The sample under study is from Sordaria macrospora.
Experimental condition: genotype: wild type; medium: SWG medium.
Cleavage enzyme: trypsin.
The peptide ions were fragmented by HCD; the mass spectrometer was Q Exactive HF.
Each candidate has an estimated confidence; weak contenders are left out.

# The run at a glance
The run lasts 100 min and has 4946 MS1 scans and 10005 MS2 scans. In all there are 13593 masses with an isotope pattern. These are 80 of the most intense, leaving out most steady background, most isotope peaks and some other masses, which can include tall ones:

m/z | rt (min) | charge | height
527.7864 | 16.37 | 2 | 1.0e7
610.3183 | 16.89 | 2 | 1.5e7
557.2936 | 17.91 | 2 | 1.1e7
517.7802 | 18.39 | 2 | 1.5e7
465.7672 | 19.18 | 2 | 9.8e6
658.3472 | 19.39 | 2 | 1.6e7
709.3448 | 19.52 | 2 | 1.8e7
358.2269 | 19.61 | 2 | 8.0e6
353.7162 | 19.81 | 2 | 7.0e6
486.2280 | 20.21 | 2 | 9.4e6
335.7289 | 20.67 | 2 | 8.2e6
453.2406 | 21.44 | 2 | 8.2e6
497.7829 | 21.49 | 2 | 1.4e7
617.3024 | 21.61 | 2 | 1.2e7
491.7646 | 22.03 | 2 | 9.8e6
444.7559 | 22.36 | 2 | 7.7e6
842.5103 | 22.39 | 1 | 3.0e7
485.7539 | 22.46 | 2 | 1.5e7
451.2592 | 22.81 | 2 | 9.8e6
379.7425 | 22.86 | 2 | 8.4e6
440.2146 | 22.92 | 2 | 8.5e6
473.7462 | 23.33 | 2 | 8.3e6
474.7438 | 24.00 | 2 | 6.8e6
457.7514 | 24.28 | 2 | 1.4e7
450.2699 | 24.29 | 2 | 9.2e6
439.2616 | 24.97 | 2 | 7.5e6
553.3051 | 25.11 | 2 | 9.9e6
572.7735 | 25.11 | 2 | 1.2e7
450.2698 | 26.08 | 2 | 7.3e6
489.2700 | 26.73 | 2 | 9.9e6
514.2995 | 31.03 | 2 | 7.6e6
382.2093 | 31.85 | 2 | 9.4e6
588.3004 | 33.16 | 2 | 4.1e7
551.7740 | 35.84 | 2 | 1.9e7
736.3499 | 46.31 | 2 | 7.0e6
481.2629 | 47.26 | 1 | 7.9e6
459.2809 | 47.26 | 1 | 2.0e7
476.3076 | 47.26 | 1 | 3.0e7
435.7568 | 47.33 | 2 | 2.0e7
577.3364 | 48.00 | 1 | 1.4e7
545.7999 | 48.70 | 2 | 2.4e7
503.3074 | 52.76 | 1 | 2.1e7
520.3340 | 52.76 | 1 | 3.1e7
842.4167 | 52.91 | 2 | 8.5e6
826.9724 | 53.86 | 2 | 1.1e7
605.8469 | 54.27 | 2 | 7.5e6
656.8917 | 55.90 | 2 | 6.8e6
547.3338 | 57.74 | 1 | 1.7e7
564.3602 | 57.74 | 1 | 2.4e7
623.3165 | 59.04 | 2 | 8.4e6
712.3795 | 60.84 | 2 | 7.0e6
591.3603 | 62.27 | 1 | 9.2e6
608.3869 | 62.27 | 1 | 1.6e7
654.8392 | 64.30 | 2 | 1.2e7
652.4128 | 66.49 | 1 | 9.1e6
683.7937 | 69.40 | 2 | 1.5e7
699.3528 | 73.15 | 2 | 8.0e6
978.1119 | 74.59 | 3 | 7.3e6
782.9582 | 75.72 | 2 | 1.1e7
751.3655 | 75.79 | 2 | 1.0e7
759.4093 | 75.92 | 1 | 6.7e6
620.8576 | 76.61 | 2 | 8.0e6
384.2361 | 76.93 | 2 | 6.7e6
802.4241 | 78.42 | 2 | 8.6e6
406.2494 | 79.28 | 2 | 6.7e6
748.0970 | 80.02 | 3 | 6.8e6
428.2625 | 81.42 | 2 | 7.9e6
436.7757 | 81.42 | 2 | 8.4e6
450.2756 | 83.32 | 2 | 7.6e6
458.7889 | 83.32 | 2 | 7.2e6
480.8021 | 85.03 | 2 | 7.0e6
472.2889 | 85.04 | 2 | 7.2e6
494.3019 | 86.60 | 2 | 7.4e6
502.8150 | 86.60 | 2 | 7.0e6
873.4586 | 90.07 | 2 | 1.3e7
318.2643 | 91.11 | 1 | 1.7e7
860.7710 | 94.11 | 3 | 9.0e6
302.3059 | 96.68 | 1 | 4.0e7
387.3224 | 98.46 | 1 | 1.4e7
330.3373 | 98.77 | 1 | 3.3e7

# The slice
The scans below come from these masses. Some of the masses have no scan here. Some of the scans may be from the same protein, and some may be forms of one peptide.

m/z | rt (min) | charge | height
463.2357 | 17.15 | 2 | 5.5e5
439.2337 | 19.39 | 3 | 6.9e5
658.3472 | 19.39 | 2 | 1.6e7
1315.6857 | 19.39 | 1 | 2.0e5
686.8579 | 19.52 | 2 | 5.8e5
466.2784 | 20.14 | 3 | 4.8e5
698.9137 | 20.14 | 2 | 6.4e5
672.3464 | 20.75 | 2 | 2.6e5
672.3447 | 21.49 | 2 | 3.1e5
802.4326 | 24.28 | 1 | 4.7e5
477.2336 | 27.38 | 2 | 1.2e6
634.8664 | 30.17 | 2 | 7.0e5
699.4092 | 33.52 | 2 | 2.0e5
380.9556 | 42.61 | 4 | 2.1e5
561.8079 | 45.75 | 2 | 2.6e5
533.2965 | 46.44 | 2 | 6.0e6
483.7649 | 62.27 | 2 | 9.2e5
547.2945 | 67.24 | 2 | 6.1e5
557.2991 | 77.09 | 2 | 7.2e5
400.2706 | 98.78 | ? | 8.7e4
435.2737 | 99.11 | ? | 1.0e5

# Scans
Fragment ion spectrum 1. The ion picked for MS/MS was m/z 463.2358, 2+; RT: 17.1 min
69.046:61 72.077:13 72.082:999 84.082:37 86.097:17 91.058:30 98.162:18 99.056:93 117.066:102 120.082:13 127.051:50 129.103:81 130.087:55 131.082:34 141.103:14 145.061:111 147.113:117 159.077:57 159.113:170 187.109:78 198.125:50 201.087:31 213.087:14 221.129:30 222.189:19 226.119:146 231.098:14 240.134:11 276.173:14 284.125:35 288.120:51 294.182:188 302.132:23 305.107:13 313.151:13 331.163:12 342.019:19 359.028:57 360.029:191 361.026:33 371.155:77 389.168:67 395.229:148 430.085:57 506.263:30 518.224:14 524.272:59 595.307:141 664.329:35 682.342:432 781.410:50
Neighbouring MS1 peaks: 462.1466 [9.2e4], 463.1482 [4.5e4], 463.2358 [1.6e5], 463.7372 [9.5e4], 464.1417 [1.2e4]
Putative peptide: GSVSAETFK
Conf.: 0.99
Close rivals: nothing close
From: 60S ribosomal protein L27 (SMACR_02509, A0A8S8ZN93)
Ions assigned:
72.082 → V immonium
682.342 → y6+
294.182 → y2+
159.113 → internal SV-CO
395.229 → y3+
226.119 → b3-H2O+
595.307 → y5+
147.113 → y1+
145.061 → b2+
117.066 → a2+
129.103 → y1-H2O+
187.109 → internal SV
389.168 → internal SAET
524.272 → y4+
159.077 → internal SA
130.087 → y1-NH3+
288.120 → internal SAE
781.410 → y7+
127.051 → b2-H2O+
84.082 → K-NH3 immonium
664.329 → y6-H2O+
131.082 → internal SA-CO
201.087 → internal AE
506.263 → y4-H2O+
213.087 → internal ET-H2O
276.173 → y2-H2O+
231.098 → internal ET
313.151 → b4-H2O+
120.082 → F immonium
331.163 → b4+

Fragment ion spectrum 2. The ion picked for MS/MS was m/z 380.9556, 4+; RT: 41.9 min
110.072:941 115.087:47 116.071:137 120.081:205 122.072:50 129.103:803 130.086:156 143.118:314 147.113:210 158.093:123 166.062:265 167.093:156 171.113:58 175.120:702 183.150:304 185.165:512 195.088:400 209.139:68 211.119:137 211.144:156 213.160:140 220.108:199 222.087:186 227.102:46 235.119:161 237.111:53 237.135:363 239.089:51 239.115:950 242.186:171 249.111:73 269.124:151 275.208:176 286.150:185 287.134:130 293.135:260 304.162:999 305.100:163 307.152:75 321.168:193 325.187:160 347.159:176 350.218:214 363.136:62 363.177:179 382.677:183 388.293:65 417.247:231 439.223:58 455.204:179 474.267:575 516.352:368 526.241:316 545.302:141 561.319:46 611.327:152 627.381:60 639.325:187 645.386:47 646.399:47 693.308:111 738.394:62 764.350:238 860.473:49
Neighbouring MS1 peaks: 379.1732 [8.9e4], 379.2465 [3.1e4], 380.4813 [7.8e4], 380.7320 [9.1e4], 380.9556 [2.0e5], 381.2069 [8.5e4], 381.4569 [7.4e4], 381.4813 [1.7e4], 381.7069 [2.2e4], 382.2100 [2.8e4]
Putative peptide: THPYGHAIVAGIER
Conf.: 0.99
Close rivals: nothing close
From: 60S ribosomal protein L27 (SMACR_02509, A0A8S8ZN93)
Ions assigned:
304.162 → y2+
239.115 → b2+
110.072 → H immonium
175.120 → y1+
474.267 → y4+
185.165 → internal IV-CO
195.088 → internal GH
526.241 → internal PYGHA
143.118 → internal VA-CO
764.350 → b7+
417.247 → y3+
639.325 → internal PYGHAI
286.150 → y2-H2O+
382.677 → b7++
455.204 → internal HPYG
347.159 → b6++
235.119 → internal HP
167.093 → internal GH-CO
545.302 → y5+
213.160 → internal IV
211.119 → a2+
287.134 → y2-NH3+
158.093 → y1-NH3+
693.308 → b6+
439.223 → b8++
171.113 → internal VA

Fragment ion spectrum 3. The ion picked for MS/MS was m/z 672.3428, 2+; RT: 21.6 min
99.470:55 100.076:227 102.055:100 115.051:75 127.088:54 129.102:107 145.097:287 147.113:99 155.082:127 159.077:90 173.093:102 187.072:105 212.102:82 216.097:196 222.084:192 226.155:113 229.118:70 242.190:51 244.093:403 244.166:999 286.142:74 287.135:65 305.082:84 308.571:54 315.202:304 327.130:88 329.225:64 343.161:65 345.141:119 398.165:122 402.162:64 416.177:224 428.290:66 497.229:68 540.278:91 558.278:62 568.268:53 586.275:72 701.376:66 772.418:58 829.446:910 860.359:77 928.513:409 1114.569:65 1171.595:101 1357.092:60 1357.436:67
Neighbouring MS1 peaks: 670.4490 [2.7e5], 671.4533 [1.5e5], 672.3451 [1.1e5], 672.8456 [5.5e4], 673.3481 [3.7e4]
Putative peptide: ATGGEVGASS(fo)ALAPK
Conf.: 0.45
Close rivals: ATGGEVGAS(fo)SALAPK (0.45)
From: 60S ribosomal protein L12 (SMACR_04007, A0A8S8ZKE5)
Ions assigned, assuming the first:
244.166 → y2+
829.446 → y9+
928.513 → y10+
244.093 → internal GGE
315.202 → y3+
145.097 → a2+
416.177 → b5+
216.097 → internal TGG
155.082 → b2-H2O+
398.165 → b5-H2O+
345.141 → internal TGGE
226.155 → y2-H2O+
129.102 → y1-H2O+
187.072 → internal GE
173.093 → b2+
1171.595 → y13+
102.055 → E immonium
147.113 → y1+
159.077 → internal TG
212.102 → b3-H2O+
115.051 → internal GG
286.142 → internal GEV
229.118 → internal EV
497.229 → b6-H2O+
701.376 → y7+
428.290 → y4+
287.135 → b4+
1114.569 → y12+
343.161 → internal GGEV
772.418 → y8+

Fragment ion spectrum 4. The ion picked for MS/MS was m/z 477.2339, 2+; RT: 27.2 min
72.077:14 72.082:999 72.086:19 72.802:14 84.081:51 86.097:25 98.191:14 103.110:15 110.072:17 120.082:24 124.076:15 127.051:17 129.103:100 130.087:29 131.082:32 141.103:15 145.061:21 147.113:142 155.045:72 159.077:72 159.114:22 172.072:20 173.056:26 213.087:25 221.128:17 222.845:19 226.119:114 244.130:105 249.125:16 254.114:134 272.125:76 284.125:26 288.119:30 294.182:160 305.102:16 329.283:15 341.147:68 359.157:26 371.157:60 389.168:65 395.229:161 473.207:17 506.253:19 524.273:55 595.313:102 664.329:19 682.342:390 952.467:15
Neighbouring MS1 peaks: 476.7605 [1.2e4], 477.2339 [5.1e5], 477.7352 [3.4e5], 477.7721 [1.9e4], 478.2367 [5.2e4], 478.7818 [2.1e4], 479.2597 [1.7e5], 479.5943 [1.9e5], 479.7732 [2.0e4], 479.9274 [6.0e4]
Relative to scan 1, the neutral mass is about 28.00 Da heavier. The peaks in common include scan 1's y1+, y2+, y3+, y4+, y5+ and y6+. Moved by the same mass: scan 1's b2+ to 173.056, b4+ to 359.157.
Putative peptide: (fo)-GSVSAETFK
Conf.: 0.80
Close rivals: GS(fo)VSAETFK (0.05)
From: 60S ribosomal protein L27 (SMACR_02509, A0A8S8ZN93)
Ions assigned, assuming the first:
72.082 → V immonium
682.342 → y6+
395.229 → y3+
294.182 → y2+
147.113 → y1+
254.114 → b3-H2O+
244.130 → a3+
595.313 → y5+
129.103 → y1-H2O+
272.125 → b3+
159.077 → internal SA
155.045 → b2-H2O+
341.147 → b4-H2O+
389.168 → internal SAET
524.273 → y4+
84.081 → K-NH3 immonium
131.082 → internal SA-CO
288.119 → internal SAE
130.087 → y1-NH3+
173.056 → b2+
359.157 → b4+
120.082 → F immonium
145.061 → a2+
664.329 → y6-H2O+
221.128 → internal TF-CO
249.125 → internal TF

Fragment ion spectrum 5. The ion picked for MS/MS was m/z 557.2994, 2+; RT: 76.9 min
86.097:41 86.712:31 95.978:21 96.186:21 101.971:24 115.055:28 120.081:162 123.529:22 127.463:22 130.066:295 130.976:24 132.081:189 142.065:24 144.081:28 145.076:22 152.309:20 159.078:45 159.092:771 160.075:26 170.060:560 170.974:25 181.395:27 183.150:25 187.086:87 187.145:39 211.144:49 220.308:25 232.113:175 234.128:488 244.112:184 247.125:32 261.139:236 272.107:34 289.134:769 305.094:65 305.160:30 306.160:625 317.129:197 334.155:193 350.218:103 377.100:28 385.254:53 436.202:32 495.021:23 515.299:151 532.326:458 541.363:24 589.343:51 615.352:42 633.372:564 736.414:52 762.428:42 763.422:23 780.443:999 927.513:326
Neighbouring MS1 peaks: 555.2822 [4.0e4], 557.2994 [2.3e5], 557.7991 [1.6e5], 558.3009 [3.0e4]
Putative peptide: WFFTPLRF
Conf.: 0.99
Close rivals: nothing close
From: 60S ribosomal protein L27 (SMACR_02509, A0A8S8ZN93)
Ions assigned:
780.443 → y6+
159.092 → W immonium
306.160 → a2+
633.372 → y5+
532.326 → y4+
927.513 → y7+
334.155 → b2+
120.081 → F immonium
515.299 → y4-NH3+
211.144 → internal PL
762.428 → y6-H2O+
86.097 → L/I immonium
305.160 → y2-NH3+
183.150 → internal PL-CO
763.422 → y6-NH3+

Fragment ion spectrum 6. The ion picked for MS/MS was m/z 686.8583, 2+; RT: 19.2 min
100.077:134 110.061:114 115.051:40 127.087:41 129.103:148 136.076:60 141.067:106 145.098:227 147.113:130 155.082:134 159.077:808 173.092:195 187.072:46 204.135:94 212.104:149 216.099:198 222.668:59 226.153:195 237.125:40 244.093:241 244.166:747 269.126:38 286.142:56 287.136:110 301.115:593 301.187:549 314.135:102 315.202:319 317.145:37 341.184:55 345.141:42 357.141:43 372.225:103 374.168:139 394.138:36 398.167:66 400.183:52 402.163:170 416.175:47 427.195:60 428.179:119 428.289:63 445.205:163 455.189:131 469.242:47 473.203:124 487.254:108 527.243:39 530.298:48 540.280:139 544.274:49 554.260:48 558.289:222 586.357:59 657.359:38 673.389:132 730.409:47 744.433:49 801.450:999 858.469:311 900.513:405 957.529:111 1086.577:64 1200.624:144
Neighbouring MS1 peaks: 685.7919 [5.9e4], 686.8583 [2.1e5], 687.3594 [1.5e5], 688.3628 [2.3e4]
Putative peptide: ATGGE(cam)VGASSALAPK
Conf.: 0.75
Close rivals: nothing close
From: 60S ribosomal protein L12 (SMACR_04007, A0A8S8ZKE5), if the peptide is right
Ions assigned:
801.450 → y9+
159.077 → internal TG
244.166 → y2+
301.115 → internal GGE(cam)
900.513 → y10+
315.202 → y3+
244.093 → internal GE(cam)
145.098 → a2+
216.099 → internal TGG
173.092 → b2+
226.153 → y2-H2O+
402.163 → internal TGGE(cam)
445.205 → a5+
212.104 → b3-H2O+
129.103 → y1-H2O+
1200.624 → y13+
155.082 → b2-H2O+
673.389 → y7+
455.189 → b5-H2O+
147.113 → y1+
473.203 → b5+
287.136 → b4+
141.067 → internal TG-H2O
1086.577 → y11+
428.289 → y4+
586.357 → y6+
286.142 → internal E(cam)V
400.183 → internal GGE(cam)V
744.433 → y8+
554.260 → b6-H2O+
115.051 → internal GG
269.126 → b4-H2O+
317.145 → internal ASSA

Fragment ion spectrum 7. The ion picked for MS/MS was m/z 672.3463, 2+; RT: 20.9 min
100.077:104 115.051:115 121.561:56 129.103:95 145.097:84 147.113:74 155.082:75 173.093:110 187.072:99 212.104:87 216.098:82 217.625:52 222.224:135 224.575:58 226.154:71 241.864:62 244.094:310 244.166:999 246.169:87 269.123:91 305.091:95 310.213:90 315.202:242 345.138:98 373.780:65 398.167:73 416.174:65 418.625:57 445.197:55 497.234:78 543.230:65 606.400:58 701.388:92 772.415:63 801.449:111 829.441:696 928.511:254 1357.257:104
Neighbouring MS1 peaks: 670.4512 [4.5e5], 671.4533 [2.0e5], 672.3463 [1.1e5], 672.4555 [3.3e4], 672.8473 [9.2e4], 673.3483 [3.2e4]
Putative peptide: ATGGEVGASS(fo)ALAPK
Conf.: 0.45
Close rivals: ATGGEVGAS(fo)SALAPK (0.45)
From: 60S ribosomal protein L12 (SMACR_04007, A0A8S8ZKE5)
Ions assigned, assuming the first:
244.166 → y2+
829.441 → y9+
244.094 → internal GGE
928.511 → y10+
315.202 → y3+
115.051 → internal GG
173.093 → b2+
187.072 → internal GE
345.138 → internal TGGE
129.103 → y1-H2O+
701.388 → y7+
269.123 → b4-H2O+
212.104 → b3-H2O+
145.097 → a2+
216.098 → internal TGG
497.234 → b6-H2O+
155.082 → b2-H2O+
147.113 → y1+
398.167 → b5-H2O+
226.154 → y2-H2O+
416.174 → b5+
772.415 → y8+

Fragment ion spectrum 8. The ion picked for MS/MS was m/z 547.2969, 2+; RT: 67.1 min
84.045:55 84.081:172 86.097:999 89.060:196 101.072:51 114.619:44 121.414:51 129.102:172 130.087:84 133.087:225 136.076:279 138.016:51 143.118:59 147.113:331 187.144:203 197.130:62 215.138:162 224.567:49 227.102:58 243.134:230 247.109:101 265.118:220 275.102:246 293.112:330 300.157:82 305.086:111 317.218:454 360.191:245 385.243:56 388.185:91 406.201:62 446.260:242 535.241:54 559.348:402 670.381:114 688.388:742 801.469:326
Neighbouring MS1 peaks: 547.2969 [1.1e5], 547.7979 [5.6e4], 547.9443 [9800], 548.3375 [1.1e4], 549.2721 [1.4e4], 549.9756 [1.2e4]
Putative peptide: (fo)-YTLELEGLK
Conf.: 0.85
Close rivals: nothing close
From: 60S ribosomal protein L27 (SMACR_02509, A0A8S8ZN93)
Ions assigned:
86.097 → L/I immonium
688.388 → y6+
317.218 → y3+
559.348 → y5+
147.113 → y1+
293.112 → b2+
801.469 → y7+
136.076 → Y immonium
275.102 → b2-H2O+
446.260 → y4+
243.134 → internal LE
265.118 → a2+
187.144 → internal TL-CO
129.102 → y1-H2O+
84.081 → K-NH3 immonium
215.138 → internal TL
670.381 → y6-H2O+
388.185 → b3-H2O+
130.087 → y1-NH3+
300.157 → internal LEG
197.130 → internal TL-H2O
406.201 → b3+
84.045 → E-H2O immonium
535.241 → b4+

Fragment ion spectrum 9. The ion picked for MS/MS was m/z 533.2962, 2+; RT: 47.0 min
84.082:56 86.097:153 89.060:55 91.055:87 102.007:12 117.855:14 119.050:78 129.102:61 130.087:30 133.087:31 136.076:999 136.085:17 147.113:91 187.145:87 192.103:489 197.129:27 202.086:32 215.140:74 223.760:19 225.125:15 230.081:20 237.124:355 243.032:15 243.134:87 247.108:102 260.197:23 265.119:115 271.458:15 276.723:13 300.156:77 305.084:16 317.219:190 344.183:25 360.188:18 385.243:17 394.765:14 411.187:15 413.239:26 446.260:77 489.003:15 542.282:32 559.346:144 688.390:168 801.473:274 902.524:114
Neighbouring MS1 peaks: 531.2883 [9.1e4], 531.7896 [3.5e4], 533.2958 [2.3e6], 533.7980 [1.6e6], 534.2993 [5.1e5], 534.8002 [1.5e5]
Against scan 8, the neutral mass is about 28.00 Da lighter. Recurring here: that scan's y1+, y3+, y4+, y5+, y6+ and y7+.
Putative peptide: YTLELEGLK
Conf.: 0.99
Close rivals: nothing close
From: 60S ribosomal protein L27 (SMACR_02509, A0A8S8ZN93)
Ions assigned:
136.076 → Y immonium
237.124 → a2+
801.473 → y7+
317.219 → y3+
688.390 → y6+
86.097 → L/I immonium
559.346 → y5+
265.119 → b2+
902.524 → y8+
247.108 → b2-H2O+
147.113 → y1+
187.145 → internal TL-CO
243.134 → internal LE
300.156 → internal LEG
446.260 → y4+
215.140 → internal TL
129.102 → y1-H2O+
84.082 → K-NH3 immonium
130.087 → y1-NH3+
197.129 → internal TL-H2O
413.239 → internal LEGL
344.183 → internal TLE
260.197 → y2+
360.188 → b3-H2O+
225.125 → internal LE-H2O

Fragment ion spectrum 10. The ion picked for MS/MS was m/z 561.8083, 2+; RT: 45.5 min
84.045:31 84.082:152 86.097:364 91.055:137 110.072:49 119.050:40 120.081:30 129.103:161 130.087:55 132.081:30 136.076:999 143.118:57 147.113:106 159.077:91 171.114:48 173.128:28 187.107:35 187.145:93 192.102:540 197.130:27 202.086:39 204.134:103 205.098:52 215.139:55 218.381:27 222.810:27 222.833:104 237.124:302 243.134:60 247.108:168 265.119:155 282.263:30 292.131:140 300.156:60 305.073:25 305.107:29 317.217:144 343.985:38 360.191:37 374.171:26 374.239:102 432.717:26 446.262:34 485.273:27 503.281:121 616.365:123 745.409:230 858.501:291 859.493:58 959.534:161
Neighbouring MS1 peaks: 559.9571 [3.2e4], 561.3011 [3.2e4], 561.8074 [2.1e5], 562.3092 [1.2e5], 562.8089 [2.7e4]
Against scan 9, the neutral mass is about 57.02 Da heavier. The peaks in common include scan 9's b2+, y1+ and y3+. Shifted by that mass: scan 9's y4+ to 503.281, y5+ to 616.365, y6+ to 745.409, y7+ to 858.501, y8+ to 959.534.
Putative peptide: YTLELE(cam)GLK
Conf.: 0.60
Close rivals: nothing close
From: 60S ribosomal protein L27 (SMACR_02509, A0A8S8ZN93), if the peptide is right
Ions assigned:
136.076 → Y immonium
86.097 → L/I immonium
237.124 → a2+
858.501 → y7+
745.409 → y6+
247.108 → b2-H2O+
959.534 → y8+
129.103 → y1-H2O+
265.119 → b2+
84.082 → K-NH3 immonium
317.217 → y3+
616.365 → y5+
503.281 → y4+
147.113 → y1+
187.145 → internal TL-CO
300.156 → internal LE(cam)
243.134 → internal LE
143.118 → internal GL-CO
130.087 → y1-NH3+
215.139 → internal TL
171.114 → internal GL
360.191 → b3-H2O+
84.045 → E-H2O immonium
485.273 → y4-H2O+
197.130 → internal TL-H2O

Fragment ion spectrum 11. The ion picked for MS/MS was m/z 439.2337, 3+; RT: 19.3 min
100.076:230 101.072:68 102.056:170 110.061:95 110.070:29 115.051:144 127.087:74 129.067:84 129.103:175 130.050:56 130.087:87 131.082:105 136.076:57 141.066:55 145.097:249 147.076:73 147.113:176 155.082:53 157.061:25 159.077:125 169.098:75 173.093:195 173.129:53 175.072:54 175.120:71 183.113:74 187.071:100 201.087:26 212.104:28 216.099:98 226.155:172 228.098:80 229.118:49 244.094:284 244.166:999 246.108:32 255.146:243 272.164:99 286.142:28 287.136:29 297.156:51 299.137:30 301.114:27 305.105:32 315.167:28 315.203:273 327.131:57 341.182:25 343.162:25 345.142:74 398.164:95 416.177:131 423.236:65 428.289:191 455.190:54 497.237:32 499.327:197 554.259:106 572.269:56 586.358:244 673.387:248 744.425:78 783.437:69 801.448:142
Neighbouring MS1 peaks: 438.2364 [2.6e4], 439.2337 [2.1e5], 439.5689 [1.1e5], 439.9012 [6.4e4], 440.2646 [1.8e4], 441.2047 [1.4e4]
Putative peptide: ATGGEVGASSALAPK
Conf.: 0.99
Close rivals: nothing close
From: 60S ribosomal protein L12 (SMACR_04007, A0A8S8ZKE5)
Ions assigned:
244.166 → y2+
244.094 → internal GGE
315.203 → y3+
145.097 → a2+
673.387 → y7+
586.358 → y6+
499.327 → y5+
173.093 → b2+
428.289 → y4+
147.113 → y1+
129.103 → y1-H2O+
226.155 → y2-H2O+
102.056 → E immonium
115.051 → internal GG
801.448 → y9+
416.177 → b5+
159.077 → internal TG
554.259 → b7-H2O+
131.082 → internal TG-CO
187.071 → internal GE
216.099 → internal TGG
398.164 → b5-H2O+
130.087 → y1-NH3+
129.067 → internal GA
228.098 → internal ASS-H2O
744.425 → y8+
169.098 → internal AP
345.142 → internal TGGE
147.076 → internal SS-CO
783.437 → y9-H2O+
101.072 → internal GA-CO
572.269 → b7+
141.066 → internal TG-H2O
175.072 → internal SS
155.082 → b2-H2O+
229.118 → internal EV
497.237 → b6-H2O+
246.108 → internal ASS
287.136 → b4+
315.167 → internal VGAS
286.142 → internal GEV
212.104 → b3-H2O+
157.061 → internal SS-H2O
343.162 → internal GGEV

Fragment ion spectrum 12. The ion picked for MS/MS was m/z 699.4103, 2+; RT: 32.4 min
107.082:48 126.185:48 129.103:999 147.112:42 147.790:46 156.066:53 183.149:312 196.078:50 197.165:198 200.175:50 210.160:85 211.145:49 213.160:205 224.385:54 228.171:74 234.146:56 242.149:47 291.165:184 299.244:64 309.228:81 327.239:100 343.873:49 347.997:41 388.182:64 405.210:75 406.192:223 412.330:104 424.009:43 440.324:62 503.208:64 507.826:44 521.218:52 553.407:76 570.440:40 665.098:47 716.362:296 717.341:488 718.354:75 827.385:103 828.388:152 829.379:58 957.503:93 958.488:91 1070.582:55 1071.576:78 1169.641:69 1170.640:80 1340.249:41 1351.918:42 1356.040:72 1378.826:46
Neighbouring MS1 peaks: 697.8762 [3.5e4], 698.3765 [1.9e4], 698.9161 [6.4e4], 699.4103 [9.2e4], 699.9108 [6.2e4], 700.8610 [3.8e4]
Putative peptide: KVVIIQPVDN(deam)GSK
Conf.: 0.98
Close rivals: nothing close
From: 60S ribosomal protein L27 (SMACR_02509, A0A8S8ZN93)
Ions assigned:
129.103 → y1-H2O+
717.341 → y7+
406.192 → y4+
213.160 → internal VI
291.165 → y3+
828.388 → y8-NH3+
412.330 → a4+
827.385 → y8-H2O+
327.239 → b3+
958.488 → y9+
210.160 → b2-H2O+
309.228 → b3-H2O+
1170.640 → y11+
1071.576 → y10+
553.407 → b5+
228.171 → b2+
503.208 → y5-H2O+
388.182 → y4-H2O+
299.244 → a3+
440.324 → b4+
234.146 → y2+
521.218 → y5+
200.175 → a2+
211.145 → b2-NH3+
242.149 → internal IQ
147.112 → y1+

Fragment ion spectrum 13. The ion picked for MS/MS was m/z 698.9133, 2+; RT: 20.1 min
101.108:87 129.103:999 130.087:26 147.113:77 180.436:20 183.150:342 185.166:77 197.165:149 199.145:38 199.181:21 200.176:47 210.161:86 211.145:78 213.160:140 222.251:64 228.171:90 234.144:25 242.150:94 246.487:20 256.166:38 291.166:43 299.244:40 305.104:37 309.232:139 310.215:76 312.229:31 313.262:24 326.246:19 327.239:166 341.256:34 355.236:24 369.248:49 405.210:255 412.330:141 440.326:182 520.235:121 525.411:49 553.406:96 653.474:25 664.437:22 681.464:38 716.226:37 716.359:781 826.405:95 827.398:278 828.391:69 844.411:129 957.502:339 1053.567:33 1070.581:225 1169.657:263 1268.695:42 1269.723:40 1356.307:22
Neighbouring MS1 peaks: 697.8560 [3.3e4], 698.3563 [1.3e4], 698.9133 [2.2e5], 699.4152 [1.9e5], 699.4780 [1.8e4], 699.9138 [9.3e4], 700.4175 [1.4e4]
Compared with scan 12, the neutral mass is about 0.99 Da lighter. The peaks in common include that scan's b2+, b3+, b4+, b5+, y1+, y2+ and y3+. Moved by the same mass: that scan's y5+ to 520.235, y7+ to 716.359, y9+ to 957.502, y10+ to 1070.581, y11+ to 1169.657.
Putative peptide: KVVIIQPVDNGSK
Conf.: 0.99
Close rivals: nothing close
From: 60S ribosomal protein L27 (SMACR_02509, A0A8S8ZN93)
Ions assigned:
129.103 → y1-H2O+
716.359 → y7+
957.502 → y9+
827.398 → y8-NH3+
1169.657 → y11+
405.210 → y4+
1070.581 → y10+
440.326 → b4+
327.239 → b3+
412.330 → a4+
213.160 → internal VI
309.232 → b3-H2O+
844.411 → y8+
520.235 → y5+
553.406 → b5+
826.405 → y8-H2O+
242.150 → internal IQ
228.171 → b2+
101.108 → a1+
210.161 → b2-H2O+
211.145 → b2-NH3+
185.166 → internal VI-CO
147.113 → y1+
310.215 → b3-NH3+
525.411 → a5+
200.176 → a2+
291.166 → y3+
299.244 → a3+
681.464 → b6+
199.145 → internal VV
1053.567 → y10-NH3+
312.229 → internal VVI
130.087 → y1-NH3+
234.144 → y2+
653.474 → a6+
355.236 → internal IIQ
664.437 → b6-NH3+
326.246 → internal VII

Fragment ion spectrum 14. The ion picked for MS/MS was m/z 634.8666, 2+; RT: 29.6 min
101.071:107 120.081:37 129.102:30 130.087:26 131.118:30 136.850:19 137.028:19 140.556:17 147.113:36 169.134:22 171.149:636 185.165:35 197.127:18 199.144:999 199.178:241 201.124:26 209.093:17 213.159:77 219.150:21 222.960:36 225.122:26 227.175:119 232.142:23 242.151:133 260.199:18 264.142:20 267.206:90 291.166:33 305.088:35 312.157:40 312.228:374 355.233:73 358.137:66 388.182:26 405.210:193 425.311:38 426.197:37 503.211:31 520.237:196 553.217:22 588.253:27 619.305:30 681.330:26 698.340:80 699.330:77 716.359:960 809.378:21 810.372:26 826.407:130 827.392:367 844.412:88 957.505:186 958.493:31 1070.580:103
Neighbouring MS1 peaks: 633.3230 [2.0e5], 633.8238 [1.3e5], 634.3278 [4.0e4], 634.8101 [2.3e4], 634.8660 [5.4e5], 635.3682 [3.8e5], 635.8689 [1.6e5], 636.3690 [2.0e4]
Against scan 13, the neutral mass is about 128.09 Da lighter. Shared peaks include that scan's y1+, y3+, y4+, y5+, y7+, y8+, y9+ and y10+. Moved by the same mass: that scan's b3+ to 199.144 (b2+ here), b4+ to 312.228 (b3+ here), b5+ to 425.311 (b4+ here).
Putative peptide: VVIIQPVDNGSK
Conf.: 0.99
Close rivals: nothing close
From: 60S ribosomal protein L27 (SMACR_02509, A0A8S8ZN93)
Ions assigned:
199.144 → b2+
716.359 → y7+
171.149 → a2+
312.228 → b3+
827.392 → y8-NH3+
520.237 → y5+
405.210 → y4+
957.505 → y9+
242.151 → internal IQ
826.407 → y8-H2O+
227.175 → internal II
101.071 → Q immonium
1070.580 → y10+
844.412 → y8+
698.340 → y7-H2O+
213.159 → internal VI
699.330 → y7-NH3+
355.233 → internal IIQ
312.157 → internal PVD
425.311 → b4+
426.197 → internal PVDN
147.113 → y1+
185.165 → internal VI-CO
291.166 → y3+
503.211 → y5-NH3+
619.305 → y6+
129.102 → y1-H2O+
130.087 → y1-NH3+
388.182 → y4-NH3+
169.134 → internal PV-CO
197.127 → internal PV

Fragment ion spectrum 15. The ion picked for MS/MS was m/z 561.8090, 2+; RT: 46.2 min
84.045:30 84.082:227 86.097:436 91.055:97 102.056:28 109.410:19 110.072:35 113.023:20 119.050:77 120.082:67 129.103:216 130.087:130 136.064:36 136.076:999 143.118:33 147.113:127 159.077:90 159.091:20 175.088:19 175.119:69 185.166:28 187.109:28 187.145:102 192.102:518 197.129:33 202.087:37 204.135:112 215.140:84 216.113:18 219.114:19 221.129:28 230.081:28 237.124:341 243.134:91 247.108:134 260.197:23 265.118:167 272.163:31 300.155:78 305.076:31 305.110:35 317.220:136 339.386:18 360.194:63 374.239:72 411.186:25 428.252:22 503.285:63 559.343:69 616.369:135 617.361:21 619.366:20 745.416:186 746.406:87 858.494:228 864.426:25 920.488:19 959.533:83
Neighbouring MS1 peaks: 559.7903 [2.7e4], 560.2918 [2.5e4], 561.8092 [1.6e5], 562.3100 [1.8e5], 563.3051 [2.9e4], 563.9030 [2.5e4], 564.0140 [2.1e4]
Against scan 9, this peptide measures about 57.03 Da heavier. Shared peaks include scan 9's b2+, y1+, y2+ and y3+. Shifted by that mass: scan 9's y4+ to 503.285, y5+ to 616.369, y6+ to 745.416, y7+ to 858.494, y8+ to 959.533.
Putative peptide: YTLELE(cam)GLK
Conf.: 0.65
Close rivals: YTLE(cam)LEGLK (0.05)
From: 60S ribosomal protein L27 (SMACR_02509, A0A8S8ZN93), if the peptide is right
Ions assigned, assuming the first:
136.076 → Y immonium
86.097 → L/I immonium
237.124 → a2+
858.494 → y7+
84.082 → K-NH3 immonium
129.103 → y1-H2O+
745.416 → y6+
265.118 → b2+
317.220 → y3+
616.369 → y5+
247.108 → b2-H2O+
130.087 → y1-NH3+
147.113 → y1+
187.145 → internal TL-CO
243.134 → internal LE
215.140 → internal TL
959.533 → y8+
300.155 → internal LE(cam)
360.194 → b3-H2O+
503.285 → y4+
197.129 → internal TL-H2O
272.163 → internal LE(cam)-CO
84.045 → E-H2O immonium
102.056 → E immonium
260.197 → y2+

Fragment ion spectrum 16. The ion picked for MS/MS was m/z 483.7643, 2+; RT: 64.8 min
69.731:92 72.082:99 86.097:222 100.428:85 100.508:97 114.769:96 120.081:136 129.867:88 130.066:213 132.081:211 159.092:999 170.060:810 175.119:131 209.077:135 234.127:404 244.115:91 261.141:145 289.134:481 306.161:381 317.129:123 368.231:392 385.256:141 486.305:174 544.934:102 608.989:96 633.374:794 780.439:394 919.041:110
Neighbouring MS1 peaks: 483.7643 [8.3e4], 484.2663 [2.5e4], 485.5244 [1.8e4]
Against scan 5, this peptide measures about 147.07 Da lighter. Shifted by that mass: that scan's y4+ to 385.256 (y3+ here), y5+ to 486.305 (y4+ here), y6+ to 633.374 (y5+ here), y7+ to 780.439 (y6+ here).
Putative peptide: WFFTPLR
Conf.: 0.99
Close rivals: nothing close
From: 60S ribosomal protein L27 (SMACR_02509, A0A8S8ZN93)
Ions assigned:
159.092 → W immonium
633.374 → y5+
780.439 → y6+
368.231 → y3-NH3+
306.161 → a2+
86.097 → L/I immonium
486.305 → y4+
385.256 → y3+
120.081 → F immonium
175.119 → y1+

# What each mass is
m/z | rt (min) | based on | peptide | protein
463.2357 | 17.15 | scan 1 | GSVSAETFK | 60S ribosomal protein L27 (A0A8S8ZN93)
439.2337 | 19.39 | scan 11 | ATGGEVGASSALAPK | 60S ribosomal protein L12 (A0A8S8ZKE5)
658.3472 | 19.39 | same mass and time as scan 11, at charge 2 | ATGGEVGASSALAPK | 60S ribosomal protein L12 (A0A8S8ZKE5)
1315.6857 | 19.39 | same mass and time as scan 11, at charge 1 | ATGGEVGASSALAPK | 60S ribosomal protein L12 (A0A8S8ZKE5)
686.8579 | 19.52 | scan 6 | ATGGE(cam)VGASSALAPK (uncertain) | 60S ribosomal protein L12 (A0A8S8ZKE5), if the peptide is right
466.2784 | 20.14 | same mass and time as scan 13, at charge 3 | KVVIIQPVDNGSK | 60S ribosomal protein L27 (A0A8S8ZN93)
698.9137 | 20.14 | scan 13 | KVVIIQPVDNGSK | 60S ribosomal protein L27 (A0A8S8ZN93)
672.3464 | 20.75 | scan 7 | ATGGEVGASS(fo)ALAPK (site uncertain) | 60S ribosomal protein L12 (A0A8S8ZKE5)
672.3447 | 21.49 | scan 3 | ATGGEVGASS(fo)ALAPK (site uncertain) | 60S ribosomal protein L12 (A0A8S8ZKE5)
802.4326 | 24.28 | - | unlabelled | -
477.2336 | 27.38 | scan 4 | (fo)-GSVSAETFK (site uncertain) | 60S ribosomal protein L27 (A0A8S8ZN93)
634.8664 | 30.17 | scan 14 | VVIIQPVDNGSK | 60S ribosomal protein L27 (A0A8S8ZN93)
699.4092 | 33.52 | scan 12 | KVVIIQPVDN(deam)GSK | 60S ribosomal protein L27 (A0A8S8ZN93)
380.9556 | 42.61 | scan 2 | THPYGHAIVAGIER | 60S ribosomal protein L27 (A0A8S8ZN93)
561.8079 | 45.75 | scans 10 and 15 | YTLELE(cam)GLK (uncertain) | 60S ribosomal protein L27 (A0A8S8ZN93), if the peptide is right
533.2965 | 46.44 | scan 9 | YTLELEGLK | 60S ribosomal protein L27 (A0A8S8ZN93)
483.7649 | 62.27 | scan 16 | WFFTPLR | 60S ribosomal protein L27 (A0A8S8ZN93)
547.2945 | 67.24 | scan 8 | (fo)-YTLELEGLK | 60S ribosomal protein L27 (A0A8S8ZN93)
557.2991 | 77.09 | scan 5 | WFFTPLRF | 60S ribosomal protein L27 (A0A8S8ZN93)
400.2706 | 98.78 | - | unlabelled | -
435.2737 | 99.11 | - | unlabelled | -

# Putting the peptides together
- Scans 1, 2, 4, 5, 8, 9, 12, 13, 14 and 16: 7 peptides of 60S ribosomal protein L27 (SMACR_02509, A0A8S8ZN93). These scans cover residues 21-47, 84-101 and 128-135 of its 135 residues. Scans 10 and 15 may belong here too.